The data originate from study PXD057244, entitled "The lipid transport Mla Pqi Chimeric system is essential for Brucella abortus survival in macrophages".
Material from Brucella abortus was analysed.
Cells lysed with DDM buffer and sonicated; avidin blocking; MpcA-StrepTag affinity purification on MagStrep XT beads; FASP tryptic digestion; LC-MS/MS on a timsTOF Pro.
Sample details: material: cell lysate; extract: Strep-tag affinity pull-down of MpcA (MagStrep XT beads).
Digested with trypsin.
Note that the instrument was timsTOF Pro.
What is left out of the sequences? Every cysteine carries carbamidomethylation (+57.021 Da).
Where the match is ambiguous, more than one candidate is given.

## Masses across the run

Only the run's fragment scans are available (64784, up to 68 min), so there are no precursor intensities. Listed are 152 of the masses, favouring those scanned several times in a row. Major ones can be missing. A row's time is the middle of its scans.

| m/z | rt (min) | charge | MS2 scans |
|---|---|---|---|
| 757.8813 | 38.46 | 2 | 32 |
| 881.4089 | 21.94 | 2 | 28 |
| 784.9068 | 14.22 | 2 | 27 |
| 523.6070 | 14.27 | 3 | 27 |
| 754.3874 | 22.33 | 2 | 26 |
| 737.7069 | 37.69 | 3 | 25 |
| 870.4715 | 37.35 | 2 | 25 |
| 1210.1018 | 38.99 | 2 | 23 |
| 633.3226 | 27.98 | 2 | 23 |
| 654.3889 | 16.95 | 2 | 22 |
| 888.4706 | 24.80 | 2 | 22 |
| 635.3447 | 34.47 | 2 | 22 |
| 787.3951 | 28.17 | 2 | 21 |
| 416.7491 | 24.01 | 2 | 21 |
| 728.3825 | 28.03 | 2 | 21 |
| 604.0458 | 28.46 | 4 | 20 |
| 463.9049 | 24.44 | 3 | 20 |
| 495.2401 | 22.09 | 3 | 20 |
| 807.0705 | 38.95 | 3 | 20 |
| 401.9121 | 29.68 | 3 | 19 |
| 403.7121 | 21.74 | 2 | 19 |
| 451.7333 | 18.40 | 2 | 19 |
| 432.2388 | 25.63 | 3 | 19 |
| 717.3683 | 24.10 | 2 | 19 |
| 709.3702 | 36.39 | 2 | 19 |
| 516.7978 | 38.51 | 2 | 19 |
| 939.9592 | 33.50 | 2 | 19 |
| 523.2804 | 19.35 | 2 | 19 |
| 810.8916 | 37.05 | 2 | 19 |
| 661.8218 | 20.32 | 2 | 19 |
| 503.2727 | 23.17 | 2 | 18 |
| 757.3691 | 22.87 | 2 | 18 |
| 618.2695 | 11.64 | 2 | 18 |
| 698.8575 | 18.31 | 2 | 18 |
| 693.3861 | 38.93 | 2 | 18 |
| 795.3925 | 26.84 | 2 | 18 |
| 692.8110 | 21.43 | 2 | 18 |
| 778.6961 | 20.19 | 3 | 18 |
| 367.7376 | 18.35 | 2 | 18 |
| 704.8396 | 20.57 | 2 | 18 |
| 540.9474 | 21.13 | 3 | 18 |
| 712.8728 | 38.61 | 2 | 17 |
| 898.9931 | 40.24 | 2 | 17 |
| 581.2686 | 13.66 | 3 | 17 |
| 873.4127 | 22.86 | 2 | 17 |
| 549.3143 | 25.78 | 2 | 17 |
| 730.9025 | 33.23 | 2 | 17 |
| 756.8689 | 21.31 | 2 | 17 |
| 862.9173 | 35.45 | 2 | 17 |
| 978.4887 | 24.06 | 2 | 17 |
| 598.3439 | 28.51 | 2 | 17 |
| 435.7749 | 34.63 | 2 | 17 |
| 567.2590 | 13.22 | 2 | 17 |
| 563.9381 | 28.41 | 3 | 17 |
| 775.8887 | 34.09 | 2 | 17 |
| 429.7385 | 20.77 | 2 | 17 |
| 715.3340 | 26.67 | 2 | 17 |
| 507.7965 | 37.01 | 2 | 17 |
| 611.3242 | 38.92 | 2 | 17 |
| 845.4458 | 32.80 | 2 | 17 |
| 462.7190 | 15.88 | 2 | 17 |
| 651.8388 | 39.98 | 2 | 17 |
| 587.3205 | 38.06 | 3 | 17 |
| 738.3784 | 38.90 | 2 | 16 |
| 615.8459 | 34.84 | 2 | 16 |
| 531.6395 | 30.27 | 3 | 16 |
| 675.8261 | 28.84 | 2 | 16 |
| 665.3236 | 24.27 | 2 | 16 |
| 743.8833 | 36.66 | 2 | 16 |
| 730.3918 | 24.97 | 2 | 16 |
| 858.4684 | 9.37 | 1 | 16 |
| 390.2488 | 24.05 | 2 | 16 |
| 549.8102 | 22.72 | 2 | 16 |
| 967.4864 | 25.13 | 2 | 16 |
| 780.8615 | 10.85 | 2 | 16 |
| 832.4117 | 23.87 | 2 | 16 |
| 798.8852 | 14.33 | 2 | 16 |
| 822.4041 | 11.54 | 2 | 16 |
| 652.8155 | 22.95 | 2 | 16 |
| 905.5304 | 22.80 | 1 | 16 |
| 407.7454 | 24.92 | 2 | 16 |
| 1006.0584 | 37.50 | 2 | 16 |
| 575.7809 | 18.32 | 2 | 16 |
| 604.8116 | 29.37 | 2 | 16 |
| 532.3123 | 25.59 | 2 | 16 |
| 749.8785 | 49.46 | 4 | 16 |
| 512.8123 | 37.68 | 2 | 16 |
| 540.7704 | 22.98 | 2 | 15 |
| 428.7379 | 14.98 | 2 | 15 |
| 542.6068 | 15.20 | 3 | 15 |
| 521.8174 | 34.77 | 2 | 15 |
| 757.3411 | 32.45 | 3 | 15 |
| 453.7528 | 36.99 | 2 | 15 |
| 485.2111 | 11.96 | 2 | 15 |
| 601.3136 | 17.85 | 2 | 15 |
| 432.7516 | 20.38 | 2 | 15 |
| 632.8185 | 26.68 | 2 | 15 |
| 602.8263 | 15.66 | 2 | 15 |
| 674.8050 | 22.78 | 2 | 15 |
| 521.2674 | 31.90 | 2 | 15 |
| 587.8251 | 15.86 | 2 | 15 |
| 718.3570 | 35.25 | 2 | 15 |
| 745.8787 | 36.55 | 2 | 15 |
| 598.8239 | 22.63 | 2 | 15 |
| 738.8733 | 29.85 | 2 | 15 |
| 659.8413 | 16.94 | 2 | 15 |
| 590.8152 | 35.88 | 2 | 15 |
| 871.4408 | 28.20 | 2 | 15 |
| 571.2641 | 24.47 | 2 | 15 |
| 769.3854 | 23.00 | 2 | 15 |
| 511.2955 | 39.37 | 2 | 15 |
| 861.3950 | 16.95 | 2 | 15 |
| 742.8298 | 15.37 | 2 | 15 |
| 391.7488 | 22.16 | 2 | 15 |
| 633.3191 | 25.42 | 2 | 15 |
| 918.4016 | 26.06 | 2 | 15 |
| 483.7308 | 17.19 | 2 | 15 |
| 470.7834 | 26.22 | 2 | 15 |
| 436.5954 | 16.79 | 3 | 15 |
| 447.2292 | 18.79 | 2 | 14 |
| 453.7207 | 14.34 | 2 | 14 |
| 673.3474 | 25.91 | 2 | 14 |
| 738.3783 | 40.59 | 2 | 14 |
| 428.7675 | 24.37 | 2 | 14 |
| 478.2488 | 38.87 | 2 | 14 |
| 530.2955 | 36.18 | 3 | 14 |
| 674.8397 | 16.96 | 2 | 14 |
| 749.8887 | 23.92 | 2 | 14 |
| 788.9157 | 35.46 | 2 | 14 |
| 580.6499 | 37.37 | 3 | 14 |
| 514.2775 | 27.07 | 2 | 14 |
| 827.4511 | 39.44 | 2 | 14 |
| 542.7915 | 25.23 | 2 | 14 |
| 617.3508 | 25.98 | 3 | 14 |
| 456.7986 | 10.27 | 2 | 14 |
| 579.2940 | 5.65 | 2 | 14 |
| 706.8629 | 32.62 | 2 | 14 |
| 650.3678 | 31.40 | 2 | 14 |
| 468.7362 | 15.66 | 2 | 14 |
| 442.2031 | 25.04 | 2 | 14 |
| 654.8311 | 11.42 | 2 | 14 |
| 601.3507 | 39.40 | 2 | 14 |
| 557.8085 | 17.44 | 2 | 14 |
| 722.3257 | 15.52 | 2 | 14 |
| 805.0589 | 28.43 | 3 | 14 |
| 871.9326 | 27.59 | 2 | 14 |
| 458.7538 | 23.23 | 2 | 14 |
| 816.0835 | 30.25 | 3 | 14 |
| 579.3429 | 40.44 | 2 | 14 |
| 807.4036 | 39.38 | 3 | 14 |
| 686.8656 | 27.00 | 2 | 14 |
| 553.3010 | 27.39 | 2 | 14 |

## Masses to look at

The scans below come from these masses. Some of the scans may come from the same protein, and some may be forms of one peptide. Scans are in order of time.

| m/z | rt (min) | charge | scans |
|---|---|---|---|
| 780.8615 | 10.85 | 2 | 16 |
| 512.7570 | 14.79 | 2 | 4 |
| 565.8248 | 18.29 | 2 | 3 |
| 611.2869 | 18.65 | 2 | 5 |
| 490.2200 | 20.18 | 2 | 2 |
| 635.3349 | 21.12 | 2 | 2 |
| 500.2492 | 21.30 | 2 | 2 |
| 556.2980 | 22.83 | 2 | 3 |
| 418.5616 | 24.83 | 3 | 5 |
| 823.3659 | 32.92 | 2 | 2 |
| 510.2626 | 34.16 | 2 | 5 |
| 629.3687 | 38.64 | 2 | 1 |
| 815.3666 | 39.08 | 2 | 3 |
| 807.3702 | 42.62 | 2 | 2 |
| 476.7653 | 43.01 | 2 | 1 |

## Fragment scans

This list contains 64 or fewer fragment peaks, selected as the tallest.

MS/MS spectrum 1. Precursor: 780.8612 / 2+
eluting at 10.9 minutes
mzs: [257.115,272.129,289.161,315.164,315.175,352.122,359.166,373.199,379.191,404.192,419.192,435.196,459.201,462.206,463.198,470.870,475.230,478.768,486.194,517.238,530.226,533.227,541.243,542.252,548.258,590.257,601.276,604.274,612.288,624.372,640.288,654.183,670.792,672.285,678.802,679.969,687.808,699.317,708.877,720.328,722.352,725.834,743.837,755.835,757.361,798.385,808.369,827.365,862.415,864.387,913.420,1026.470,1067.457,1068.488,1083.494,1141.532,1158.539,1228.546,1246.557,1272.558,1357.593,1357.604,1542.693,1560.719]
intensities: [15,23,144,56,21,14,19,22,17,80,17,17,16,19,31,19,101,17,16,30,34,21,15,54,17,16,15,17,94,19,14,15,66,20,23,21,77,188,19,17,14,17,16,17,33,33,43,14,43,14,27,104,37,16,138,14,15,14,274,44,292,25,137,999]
Explained peaks: -
Hits: unknown

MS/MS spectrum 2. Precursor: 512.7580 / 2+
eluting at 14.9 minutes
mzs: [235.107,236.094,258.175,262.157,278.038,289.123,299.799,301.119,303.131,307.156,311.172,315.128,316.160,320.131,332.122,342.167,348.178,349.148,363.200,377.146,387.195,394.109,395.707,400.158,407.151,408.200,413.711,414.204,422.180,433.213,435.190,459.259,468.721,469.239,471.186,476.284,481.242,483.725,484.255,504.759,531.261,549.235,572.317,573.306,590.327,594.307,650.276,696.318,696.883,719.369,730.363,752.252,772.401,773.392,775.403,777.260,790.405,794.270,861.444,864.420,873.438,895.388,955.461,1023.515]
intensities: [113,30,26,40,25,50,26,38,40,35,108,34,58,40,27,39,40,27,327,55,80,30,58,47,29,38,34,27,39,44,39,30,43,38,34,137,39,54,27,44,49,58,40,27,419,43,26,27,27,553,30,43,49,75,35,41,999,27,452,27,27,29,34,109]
Explained peaks: {"363.200": "y3 +TSR", "476.284": "y4 +I", "590.327": "y5 +N", "719.369": "y6 +E", "790.405": "y7 +A", "395.707": "y7 2+", "861.444": "y8 +A", "235.107": "b2 +YA", "435.190": "b4 +AE", "549.235": "b5 +N", "459.259": "y4-NH3", "572.317": "y5-H2O", "573.306": "y5-NH3", "772.401": "y7-H2O", "387.195": "y7-NH3 2+", "315.128": "int. AEN"}
Hits:
* YAAENITSR [99%]
Protein: Dihydrodipicolinate synthase family protein (BruAb2_0940, F8WJU9)

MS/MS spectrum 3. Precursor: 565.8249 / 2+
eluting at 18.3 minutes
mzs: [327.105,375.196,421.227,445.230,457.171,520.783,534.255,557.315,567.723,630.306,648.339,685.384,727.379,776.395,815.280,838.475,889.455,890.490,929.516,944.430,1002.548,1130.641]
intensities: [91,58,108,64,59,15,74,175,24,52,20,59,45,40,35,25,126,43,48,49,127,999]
Explained peaks: -
Hits: no reliable match

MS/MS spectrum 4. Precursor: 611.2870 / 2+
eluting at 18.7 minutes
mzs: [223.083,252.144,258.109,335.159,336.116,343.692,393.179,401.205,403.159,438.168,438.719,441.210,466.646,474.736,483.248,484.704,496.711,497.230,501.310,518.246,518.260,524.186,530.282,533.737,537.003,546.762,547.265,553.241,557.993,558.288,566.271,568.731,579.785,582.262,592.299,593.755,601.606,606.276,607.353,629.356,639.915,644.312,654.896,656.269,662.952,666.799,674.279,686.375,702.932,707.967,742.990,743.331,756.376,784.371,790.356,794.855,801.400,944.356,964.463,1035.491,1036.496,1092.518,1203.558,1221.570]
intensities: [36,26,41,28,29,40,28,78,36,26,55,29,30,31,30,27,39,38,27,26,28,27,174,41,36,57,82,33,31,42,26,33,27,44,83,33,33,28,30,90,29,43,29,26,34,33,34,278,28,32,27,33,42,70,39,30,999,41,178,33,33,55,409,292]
Explained peaks: -
Hits: unknown

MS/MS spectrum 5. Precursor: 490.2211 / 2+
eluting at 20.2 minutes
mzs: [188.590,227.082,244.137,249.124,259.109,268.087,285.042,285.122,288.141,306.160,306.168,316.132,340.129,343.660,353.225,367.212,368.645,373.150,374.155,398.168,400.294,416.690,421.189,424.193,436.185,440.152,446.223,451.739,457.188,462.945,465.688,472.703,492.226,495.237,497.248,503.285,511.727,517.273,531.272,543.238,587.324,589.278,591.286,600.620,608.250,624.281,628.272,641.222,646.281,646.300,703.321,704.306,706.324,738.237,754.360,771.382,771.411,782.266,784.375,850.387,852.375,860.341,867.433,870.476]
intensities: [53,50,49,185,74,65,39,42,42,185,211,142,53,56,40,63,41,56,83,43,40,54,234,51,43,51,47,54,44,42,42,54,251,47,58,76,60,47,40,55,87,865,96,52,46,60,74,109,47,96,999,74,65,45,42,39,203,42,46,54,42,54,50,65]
Explained peaks: {"306.160": "y2 +MR", "421.189": "y3 +D", "492.226": "y4 +A", "589.278": "y5 +P", "646.300": "y6 +G", "703.321": "y7 +G", "850.387": "y8 +F", "416.690": "y8-H2O 2+", "259.109": "b2-H2O", "316.132": "b3-H2O", "373.150": "b4-H2O", "249.124": "a2"}
Hits:
* EFGGPADMR [99%]
Protein: Dihydrodipicolinate synthase family protein (BruAb2_0940, F8WJU9)

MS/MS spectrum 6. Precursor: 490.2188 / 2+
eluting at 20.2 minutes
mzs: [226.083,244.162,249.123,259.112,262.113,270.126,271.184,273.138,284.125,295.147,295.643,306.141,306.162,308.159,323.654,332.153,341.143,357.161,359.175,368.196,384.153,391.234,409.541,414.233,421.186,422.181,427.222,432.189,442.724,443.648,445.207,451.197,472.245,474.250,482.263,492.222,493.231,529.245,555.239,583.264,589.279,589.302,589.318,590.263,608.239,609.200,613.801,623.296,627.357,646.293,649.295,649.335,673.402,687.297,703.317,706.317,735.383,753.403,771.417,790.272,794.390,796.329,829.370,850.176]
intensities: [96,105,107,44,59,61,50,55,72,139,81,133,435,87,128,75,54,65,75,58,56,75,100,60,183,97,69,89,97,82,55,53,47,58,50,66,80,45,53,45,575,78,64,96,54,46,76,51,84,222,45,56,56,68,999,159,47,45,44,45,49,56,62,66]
The same precursor as scan 5 and at about the same time. Shared peaks include scan 5's y2, y3, y4, y5, y6 and y7.
Explained peaks: {"306.162": "y2 +MR", "421.186": "y3 +D", "492.222": "y4 +A", "589.279": "y5 +P", "295.147": "y5 2+", "646.293": "y6 +G", "323.654": "y6 2+", "703.317": "y7 +G", "259.112": "b2-H2O", "249.123": "a2", "306.141": "a3", "284.125": "int. PAD"}
Hits:
* EFGGPADMR [99%]
Protein: Dihydrodipicolinate synthase family protein (BruAb2_0940, F8WJU9)

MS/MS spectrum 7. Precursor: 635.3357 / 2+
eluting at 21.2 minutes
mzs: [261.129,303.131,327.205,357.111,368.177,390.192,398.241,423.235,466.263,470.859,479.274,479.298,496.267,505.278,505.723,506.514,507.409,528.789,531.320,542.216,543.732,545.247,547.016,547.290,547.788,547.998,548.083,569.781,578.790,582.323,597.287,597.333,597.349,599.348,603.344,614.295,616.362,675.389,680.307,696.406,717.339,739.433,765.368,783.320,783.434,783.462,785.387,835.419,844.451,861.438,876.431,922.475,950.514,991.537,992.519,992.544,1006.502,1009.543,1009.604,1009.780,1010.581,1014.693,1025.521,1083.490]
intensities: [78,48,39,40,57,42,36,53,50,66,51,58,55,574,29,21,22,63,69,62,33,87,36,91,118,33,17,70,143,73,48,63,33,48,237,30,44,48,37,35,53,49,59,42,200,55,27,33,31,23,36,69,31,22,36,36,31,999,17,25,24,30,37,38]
Explained peaks: {"597.349": "y5", "696.406": "y6 +V", "783.434": "y7 +S", "1009.543": "y9 +PE", "505.278": "y9 2+", "578.790": "y10 2+ +M[+15.9949]", "261.129": "b2 +IM[+15.9949]", "479.274": "y4-NH3", "991.537": "y9-H2O", "992.519": "y9-NH3", "496.267": "y9-H2O 2+", "569.781": "y10-H2O 2+", "1006.502": "b9-H2O", "423.235": "int. THLA"}
Hits:
* IM[+15.9949]PESVTHLAR [99%]
Protein: 3-methylmercaptopropionyl-CoA dehydrogenase (BruAb2_0437, Q578S3)

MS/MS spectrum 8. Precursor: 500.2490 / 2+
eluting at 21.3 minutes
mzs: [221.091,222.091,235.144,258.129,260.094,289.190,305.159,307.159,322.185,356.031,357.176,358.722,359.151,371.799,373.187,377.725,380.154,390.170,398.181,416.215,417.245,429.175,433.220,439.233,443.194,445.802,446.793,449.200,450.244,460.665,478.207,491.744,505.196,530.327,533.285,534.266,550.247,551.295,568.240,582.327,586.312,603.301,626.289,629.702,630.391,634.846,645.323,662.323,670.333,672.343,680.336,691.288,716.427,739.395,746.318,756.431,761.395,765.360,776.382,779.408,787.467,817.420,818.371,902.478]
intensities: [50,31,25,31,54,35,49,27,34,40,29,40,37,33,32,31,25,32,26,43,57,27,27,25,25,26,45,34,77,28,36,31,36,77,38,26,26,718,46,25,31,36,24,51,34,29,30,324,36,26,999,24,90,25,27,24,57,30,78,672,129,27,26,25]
Explained peaks: {"322.185": "y2 +FR", "450.244": "y3 +Q", "551.295": "y4 +T", "680.336": "y5 +E", "779.408": "y6 +V", "221.091": "b2 +GY", "449.200": "b4 +VE", "550.247": "b5 +T", "305.159": "y2-NH3", "433.220": "y3-NH3", "533.285": "y4-H2O", "534.266": "y4-NH3", "662.323": "y5-H2O", "761.395": "y6-H2O", "491.744": "prec-NH3 2+"}
Hits:
* GYVETQFR [99%]
Protein: Dihydrodipicolinate synthase family protein (BruAb2_0940, F8WJU9)

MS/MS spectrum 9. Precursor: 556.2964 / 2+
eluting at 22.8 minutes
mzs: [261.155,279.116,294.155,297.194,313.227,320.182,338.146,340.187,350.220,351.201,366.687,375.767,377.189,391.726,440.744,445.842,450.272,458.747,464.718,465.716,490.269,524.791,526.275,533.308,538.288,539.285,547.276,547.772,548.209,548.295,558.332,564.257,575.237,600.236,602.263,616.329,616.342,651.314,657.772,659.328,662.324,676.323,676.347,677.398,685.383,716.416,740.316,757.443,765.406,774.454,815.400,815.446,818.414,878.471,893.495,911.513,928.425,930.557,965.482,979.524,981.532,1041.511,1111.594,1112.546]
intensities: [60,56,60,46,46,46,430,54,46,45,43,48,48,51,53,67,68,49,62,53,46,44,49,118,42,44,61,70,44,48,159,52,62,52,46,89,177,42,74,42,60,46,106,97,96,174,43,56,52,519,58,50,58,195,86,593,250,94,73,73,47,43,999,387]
Explained peaks: {"351.201": "y3 +GFK", "450.272": "y4 +V", "677.398": "y6 +NL", "774.454": "y7 +P", "911.513": "y8 +H", "338.146": "b3 +AEH", "662.324": "b6 +PNL", "818.414": "b8 +VG", "965.482": "b9 +F", "1111.594": "prec"}
Hits:
* AEHPNLVGFK [99%]
Protein: Dihydrodipicolinate synthase family protein (BruAb2_0940, F8WJU9)

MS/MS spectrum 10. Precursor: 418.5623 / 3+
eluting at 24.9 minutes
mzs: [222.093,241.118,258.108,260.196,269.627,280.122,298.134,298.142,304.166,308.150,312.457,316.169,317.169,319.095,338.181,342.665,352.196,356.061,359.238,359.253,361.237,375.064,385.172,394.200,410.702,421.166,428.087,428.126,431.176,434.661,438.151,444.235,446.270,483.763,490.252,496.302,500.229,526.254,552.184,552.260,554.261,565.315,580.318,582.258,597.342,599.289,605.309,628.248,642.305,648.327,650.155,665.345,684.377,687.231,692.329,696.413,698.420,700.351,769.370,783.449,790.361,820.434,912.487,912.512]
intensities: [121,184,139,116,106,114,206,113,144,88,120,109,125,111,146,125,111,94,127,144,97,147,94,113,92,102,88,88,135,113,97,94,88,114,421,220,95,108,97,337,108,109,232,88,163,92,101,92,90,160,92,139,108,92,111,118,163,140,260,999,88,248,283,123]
Relative to scan 7, the neutral mass is about 15.99 Da lighter. Recurring here: scan 7's y5, y6 and y7.
Explained peaks: {"359.238": "y3 +LAR", "496.302": "y4 +H", "597.342": "y5 +T", "696.413": "y6 +V", "783.449": "y7 +S", "912.487": "y8 +E", "580.318": "y5-NH3", "338.181": "int. VTH", "352.196": "int. THL"}
Hits:
* IMPESVTHLAR [99%]
Protein: 3-methylmercaptopropionyl-CoA dehydrogenase (BruAb2_0437, Q578S3)

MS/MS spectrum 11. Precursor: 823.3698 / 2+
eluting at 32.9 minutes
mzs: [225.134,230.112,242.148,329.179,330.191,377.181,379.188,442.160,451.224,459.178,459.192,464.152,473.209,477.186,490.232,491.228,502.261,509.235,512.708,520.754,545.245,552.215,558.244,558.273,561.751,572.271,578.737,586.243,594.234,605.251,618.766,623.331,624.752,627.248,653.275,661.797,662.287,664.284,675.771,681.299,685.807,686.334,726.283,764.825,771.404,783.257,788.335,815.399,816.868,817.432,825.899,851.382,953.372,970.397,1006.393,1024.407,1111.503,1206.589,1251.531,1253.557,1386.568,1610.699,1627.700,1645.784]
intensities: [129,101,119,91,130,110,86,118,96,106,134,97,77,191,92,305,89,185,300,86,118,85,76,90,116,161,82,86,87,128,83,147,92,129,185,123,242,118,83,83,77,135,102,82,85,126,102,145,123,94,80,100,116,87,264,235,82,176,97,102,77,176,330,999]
Explained peaks: {"509.235": "y5", "242.148": "b2 +IQ", "329.179": "b3 +S", "572.271": "b6 +GAD", "953.372": "b9 +SM[+15.9949]M[+15.9949]", "1024.407": "b10 +A", "1251.531": "b12 +LN", "377.181": "y4-H2O", "491.228": "y5-H2O", "970.397": "y9-NH3", "1386.568": "y14-H2O", "788.335": "b8-H2O", "1006.393": "b10-H2O", "230.112": "int. AGT"}
Hits:
* IQSGADSM[+15.9949]M[+15.9949]ALNAGTF [90%]
Protein: 3-methylmercaptopropionyl-CoA dehydrogenase (BruAb2_0437, Q578S3)

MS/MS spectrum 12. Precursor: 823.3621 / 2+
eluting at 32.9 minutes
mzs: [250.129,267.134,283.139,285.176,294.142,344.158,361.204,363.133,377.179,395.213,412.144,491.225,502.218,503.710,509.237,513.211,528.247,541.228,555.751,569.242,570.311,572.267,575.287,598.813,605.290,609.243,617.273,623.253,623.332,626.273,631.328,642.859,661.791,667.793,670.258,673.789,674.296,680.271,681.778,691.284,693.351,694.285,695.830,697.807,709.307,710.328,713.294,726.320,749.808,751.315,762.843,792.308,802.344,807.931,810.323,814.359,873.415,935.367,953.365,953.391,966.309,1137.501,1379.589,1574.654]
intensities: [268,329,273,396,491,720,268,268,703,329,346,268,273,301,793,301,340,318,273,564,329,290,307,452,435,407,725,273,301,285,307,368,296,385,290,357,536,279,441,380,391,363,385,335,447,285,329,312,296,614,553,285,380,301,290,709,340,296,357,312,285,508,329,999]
The same precursor as scan 11 and at about the same time. Recurring here: scan 11's b6, b9 and y5.
Explained peaks: {"267.134": "y2 +TF", "509.237": "y5 +NAG", "693.351": "y7 +AL", "572.267": "b6", "953.365": "b9 +SM[+15.9949]M[+15.9949]", "1137.501": "b11 +AL", "1379.589": "b14 +NAG", "377.179": "y4-H2O", "491.225": "y5-H2O", "605.290": "y6-NH3", "935.367": "b9-H2O", "814.359": "prec-H2O 2+", "344.158": "int. QSGA"}
Hits:
* IQSGADSM[+15.9949]M[+15.9949]ALNAGTF [90%]
Protein: 3-methylmercaptopropionyl-CoA dehydrogenase (BruAb2_0437, Q578S3)

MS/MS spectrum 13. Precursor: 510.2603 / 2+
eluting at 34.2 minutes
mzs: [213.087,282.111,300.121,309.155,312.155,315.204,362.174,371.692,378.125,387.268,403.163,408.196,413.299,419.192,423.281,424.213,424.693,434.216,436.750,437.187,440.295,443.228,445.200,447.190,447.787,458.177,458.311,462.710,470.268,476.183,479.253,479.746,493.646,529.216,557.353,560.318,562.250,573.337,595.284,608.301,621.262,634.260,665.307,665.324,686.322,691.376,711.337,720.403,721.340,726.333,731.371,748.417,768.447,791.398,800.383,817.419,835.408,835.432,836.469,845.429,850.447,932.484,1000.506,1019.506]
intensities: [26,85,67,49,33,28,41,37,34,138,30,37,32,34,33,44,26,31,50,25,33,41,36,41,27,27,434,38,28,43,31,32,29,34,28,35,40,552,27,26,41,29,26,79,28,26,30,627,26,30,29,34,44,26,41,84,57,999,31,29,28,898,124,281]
Explained peaks: {"387.268": "y3 +LVR", "458.311": "y4 +A", "573.337": "y5 +D", "720.403": "y6 +F", "835.432": "y7 +D", "932.484": "y8 +P", "300.121": "b3 +SPD", "447.190": "b4 +F", "817.419": "y7-H2O", "282.111": "b3-H2O", "419.192": "a4", "213.087": "int. PD"}
Hits:
* SPDFDALVR [99%]
Protein: Dihydrodipicolinate synthase family protein (BruAb2_0940, F8WJU9)

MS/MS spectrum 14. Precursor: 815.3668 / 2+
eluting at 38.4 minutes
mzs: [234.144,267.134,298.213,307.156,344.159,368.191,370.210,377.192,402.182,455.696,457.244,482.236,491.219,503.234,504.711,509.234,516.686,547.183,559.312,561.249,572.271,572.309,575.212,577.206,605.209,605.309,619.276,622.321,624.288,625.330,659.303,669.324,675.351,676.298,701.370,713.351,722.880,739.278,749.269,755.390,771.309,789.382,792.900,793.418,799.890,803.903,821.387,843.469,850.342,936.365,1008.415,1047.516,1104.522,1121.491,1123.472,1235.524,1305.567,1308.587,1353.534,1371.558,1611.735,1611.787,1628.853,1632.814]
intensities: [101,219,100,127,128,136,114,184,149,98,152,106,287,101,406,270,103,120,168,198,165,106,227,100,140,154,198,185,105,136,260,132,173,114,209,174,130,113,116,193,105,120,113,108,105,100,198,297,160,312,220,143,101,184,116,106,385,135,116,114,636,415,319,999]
Relative to scan 12, this peptide measures about 15.99 Da lighter. The peaks in common include that scan's b6, y2 and y5. Shifted by that mass: that scan's b11 to 1121.491.
Explained peaks: {"267.134": "y2 +TF", "509.234": "y5 +NAG", "622.321": "y6 +L", "457.244": "b5", "572.271": "b6 +D", "659.303": "b7 +S", "1008.415": "b10 +MM[+15.9949]A", "1121.491": "b11 +L", "1235.524": "b12 +N", "491.219": "y5-H2O", "675.351": "y7-H2O", "1371.558": "y14-NH3", "368.191": "b4-H2O", "344.159": "int. QSGA", "370.210": "int. ALNA"}
Hits:
* IQSGADSMM[+15.9949]ALNAGTF [60%]
* IQSGADSM[+15.9949]MALNAGTF [25%]
Protein: 3-methylmercaptopropionyl-CoA dehydrogenase (BruAb2_0437, Q578S3)

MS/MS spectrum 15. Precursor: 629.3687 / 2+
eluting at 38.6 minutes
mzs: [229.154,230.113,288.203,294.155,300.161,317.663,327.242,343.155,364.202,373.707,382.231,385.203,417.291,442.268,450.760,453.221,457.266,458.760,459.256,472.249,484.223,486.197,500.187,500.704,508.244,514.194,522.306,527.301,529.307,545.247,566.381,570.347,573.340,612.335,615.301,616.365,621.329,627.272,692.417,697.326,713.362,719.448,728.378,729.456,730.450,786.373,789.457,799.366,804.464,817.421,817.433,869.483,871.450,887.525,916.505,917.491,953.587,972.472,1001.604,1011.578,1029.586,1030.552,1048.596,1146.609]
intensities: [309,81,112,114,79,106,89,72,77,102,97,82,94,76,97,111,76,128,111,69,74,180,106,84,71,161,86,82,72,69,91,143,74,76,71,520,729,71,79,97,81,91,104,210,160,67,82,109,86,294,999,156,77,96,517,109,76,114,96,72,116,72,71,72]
Explained peaks: {"229.154": "y2 +PL", "373.707": "b7 2+", "817.433": "b8 +A", "916.505": "b9 +V", "458.760": "b9 2+", "1029.586": "b10 +L", "615.301": "b6-H2O", "728.378": "b7-H2O", "1011.578": "b10-H2O"}
Hits:
* HVTHGTLAVLPL [60%]
Protein: Nickel-responsive regulator (nikR, Q578T1), if the peptide is right

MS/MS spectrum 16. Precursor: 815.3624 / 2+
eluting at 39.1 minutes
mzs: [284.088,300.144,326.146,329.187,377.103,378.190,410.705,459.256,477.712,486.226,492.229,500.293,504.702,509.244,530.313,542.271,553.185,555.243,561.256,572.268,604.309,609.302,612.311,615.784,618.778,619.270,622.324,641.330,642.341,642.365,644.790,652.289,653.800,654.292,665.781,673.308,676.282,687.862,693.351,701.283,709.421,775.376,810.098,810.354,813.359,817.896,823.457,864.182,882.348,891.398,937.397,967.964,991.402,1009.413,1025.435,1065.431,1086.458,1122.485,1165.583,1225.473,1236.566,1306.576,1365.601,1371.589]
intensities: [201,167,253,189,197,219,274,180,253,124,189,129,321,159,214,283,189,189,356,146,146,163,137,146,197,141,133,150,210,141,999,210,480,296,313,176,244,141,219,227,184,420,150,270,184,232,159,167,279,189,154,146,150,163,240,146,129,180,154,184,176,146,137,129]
Relative to scan 12, this peptide measures about 16.00 Da lighter. Shared peaks include scan 12's b6, y5 and y7.
Explained peaks: {"509.244": "y5", "622.324": "y6 +L", "693.351": "y7 +A", "329.187": "b3 +IQS", "572.268": "b6 +GAD", "1306.576": "b13", "604.309": "y6-H2O", "555.243": "b6-NH3", "991.402": "b10-NH3"}
Hits:
* IQSGADSMM[+15.9949]ALNAGTF [50%]
* IQSGADSM[+15.9949]MALNAGTF [40%]
Protein: 3-methylmercaptopropionyl-CoA dehydrogenase (BruAb2_0437, Q578S3)

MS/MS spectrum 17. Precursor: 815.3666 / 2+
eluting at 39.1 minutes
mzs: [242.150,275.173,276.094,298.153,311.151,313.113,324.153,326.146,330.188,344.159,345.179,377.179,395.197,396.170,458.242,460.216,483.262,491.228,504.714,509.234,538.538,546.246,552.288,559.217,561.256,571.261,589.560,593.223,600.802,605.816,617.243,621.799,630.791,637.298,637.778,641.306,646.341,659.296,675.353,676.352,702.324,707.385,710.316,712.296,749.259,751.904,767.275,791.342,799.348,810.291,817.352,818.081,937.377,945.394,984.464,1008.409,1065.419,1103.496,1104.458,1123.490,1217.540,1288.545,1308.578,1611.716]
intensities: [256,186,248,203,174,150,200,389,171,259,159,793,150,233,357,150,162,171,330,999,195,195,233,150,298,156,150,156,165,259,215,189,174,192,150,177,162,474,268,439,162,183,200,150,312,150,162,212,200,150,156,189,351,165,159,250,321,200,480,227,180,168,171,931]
Compared with scan 11, this peptide measures about 16.01 Da lighter. The peaks in common include that scan's b2 and y5. Shifted by that mass: scan 11's b9 to 937.377, b10 to 1008.409.
Explained peaks: {"324.153": "y3 +GTF", "395.197": "y4 +A", "509.234": "y5 +N", "242.150": "b2 +IQ", "659.296": "b7", "937.377": "b9 +MM[+15.9949]", "1008.409": "b10 +A", "377.179": "y4-H2O", "491.228": "y5-H2O", "675.353": "y7-H2O", "1103.496": "b11-H2O", "1104.458": "b11-NH3", "1217.540": "b12-H2O", "1288.545": "b13-H2O"}
Hits:
* IQSGADSMM[+15.9949]ALNAGTF [70%]
* IQSGADSM[+15.9949]MALNAGTF [20%]
Protein: 3-methylmercaptopropionyl-CoA dehydrogenase (BruAb2_0437, Q578S3)

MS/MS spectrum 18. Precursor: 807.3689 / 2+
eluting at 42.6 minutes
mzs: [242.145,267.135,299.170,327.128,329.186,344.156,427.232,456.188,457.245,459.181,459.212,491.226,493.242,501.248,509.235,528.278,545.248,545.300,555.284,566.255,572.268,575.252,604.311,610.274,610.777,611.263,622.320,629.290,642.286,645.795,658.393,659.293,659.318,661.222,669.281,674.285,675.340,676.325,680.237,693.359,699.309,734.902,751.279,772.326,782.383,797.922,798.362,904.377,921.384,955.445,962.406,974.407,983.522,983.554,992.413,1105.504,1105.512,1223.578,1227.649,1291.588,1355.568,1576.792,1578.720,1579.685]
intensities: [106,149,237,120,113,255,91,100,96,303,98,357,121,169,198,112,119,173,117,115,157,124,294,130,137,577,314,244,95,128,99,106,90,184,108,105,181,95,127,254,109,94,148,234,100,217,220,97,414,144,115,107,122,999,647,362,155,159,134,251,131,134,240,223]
Against scan 12, the neutral mass is about 31.99 Da lighter. Recurring here: that scan's b6, y2, y5 and y7. Shifted by that mass: that scan's b9 to 921.384, b11 to 1105.504.
Explained peaks: {"267.135": "y2 +TF", "509.235": "y5 +NAG", "622.320": "y6 +L", "693.359": "y7 +A", "955.445": "y9 +MM", "329.186": "b3 +IQS", "457.245": "b5 +GA", "572.268": "b6 +D", "659.293": "b7 +S", "921.384": "b9 +MM", "992.413": "b10 +A", "1105.504": "b11 +L", "491.226": "y5-H2O", "604.311": "y6-H2O", "675.340": "y7-H2O", "676.325": "y7-NH3", "1355.568": "y14-NH3", "772.326": "b8-H2O", "974.407": "b10-H2O", "798.362": "prec-H2O 2+", "299.170": "int. ALN", "344.156": "int. QSGA"}
Hits:
* IQSGADSMMALNAGTF [99%]
Protein: 3-methylmercaptopropionyl-CoA dehydrogenase (BruAb2_0437, Q578S3)

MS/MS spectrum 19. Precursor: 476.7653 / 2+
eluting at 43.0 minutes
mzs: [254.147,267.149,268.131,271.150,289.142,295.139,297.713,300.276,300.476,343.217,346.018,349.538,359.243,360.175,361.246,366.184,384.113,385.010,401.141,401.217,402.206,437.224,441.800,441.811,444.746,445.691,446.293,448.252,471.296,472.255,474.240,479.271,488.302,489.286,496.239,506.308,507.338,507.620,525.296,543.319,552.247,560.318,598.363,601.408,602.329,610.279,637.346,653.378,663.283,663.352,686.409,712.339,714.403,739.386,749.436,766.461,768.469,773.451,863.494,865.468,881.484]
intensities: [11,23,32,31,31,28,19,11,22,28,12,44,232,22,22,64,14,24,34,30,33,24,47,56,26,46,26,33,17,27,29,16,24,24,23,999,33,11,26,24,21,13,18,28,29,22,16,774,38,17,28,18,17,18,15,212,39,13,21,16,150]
Explained peaks: {"359.243": "y3 +ALR", "506.308": "y4 +F", "653.378": "y5 +F", "766.461": "y6 +L", "881.484": "y7 +D", "489.286": "y4-NH3", "749.436": "y6-NH3", "366.184": "int. FFA"}
Hits:
* ADLFFALR [99%]
Protein: Dihydrodipicolinate synthase family protein (BruAb2_0940, F8WJU9)

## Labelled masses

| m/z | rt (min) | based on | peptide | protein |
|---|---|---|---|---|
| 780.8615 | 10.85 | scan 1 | unknown | - |
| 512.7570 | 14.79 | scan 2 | YAAENITSR | Dihydrodipicolinate synthase family protein (F8WJU9) |
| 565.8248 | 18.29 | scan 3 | unknown | - |
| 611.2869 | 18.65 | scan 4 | unknown | - |
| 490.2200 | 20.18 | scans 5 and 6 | EFGGPADMR | Dihydrodipicolinate synthase family protein (F8WJU9) |
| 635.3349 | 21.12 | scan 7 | IM[+15.9949]PESVTHLAR | 3-methylmercaptopropionyl-CoA dehydrogenase (Q578S3) |
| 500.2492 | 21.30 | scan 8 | GYVETQFR | Dihydrodipicolinate synthase family protein (F8WJU9) |
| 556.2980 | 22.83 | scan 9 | AEHPNLVGFK | Dihydrodipicolinate synthase family protein (F8WJU9) |
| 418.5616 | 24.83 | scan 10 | IMPESVTHLAR | 3-methylmercaptopropionyl-CoA dehydrogenase (Q578S3) |
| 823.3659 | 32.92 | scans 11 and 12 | IQSGADSM[+15.9949]M[+15.9949]ALNAGTF | 3-methylmercaptopropionyl-CoA dehydrogenase (Q578S3) |
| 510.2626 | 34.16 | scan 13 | SPDFDALVR | Dihydrodipicolinate synthase family protein (F8WJU9) |
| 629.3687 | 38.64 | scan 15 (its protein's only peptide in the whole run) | HVTHGTLAVLPL (uncertain) | nikR, if the peptide is right (rests on one peptide) |
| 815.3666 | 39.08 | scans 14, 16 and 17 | IQSGADSMM[+15.9949]ALNAGTF (site uncertain) | 3-methylmercaptopropionyl-CoA dehydrogenase (Q578S3) |
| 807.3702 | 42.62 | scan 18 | IQSGADSMMALNAGTF | 3-methylmercaptopropionyl-CoA dehydrogenase (Q578S3) |
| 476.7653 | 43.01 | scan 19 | ADLFFALR | Dihydrodipicolinate synthase family protein (F8WJU9) |

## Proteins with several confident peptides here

- Scans 2, 5, 6, 8, 9, 13 and 19: 6 peptides of Dihydrodipicolinate synthase family protein (BruAb2_0940, F8WJU9). These scans cover residues 22-30, 147-182 and 292-299 of its 320 residues.
- Scans 7, 10, 11, 12, 14, 16, 17 and 18: 2 peptides of 3-methylmercaptopropionyl-CoA dehydrogenase (BruAb2_0437, Q578S3). These scans cover residues 571-597 of its 597 residues.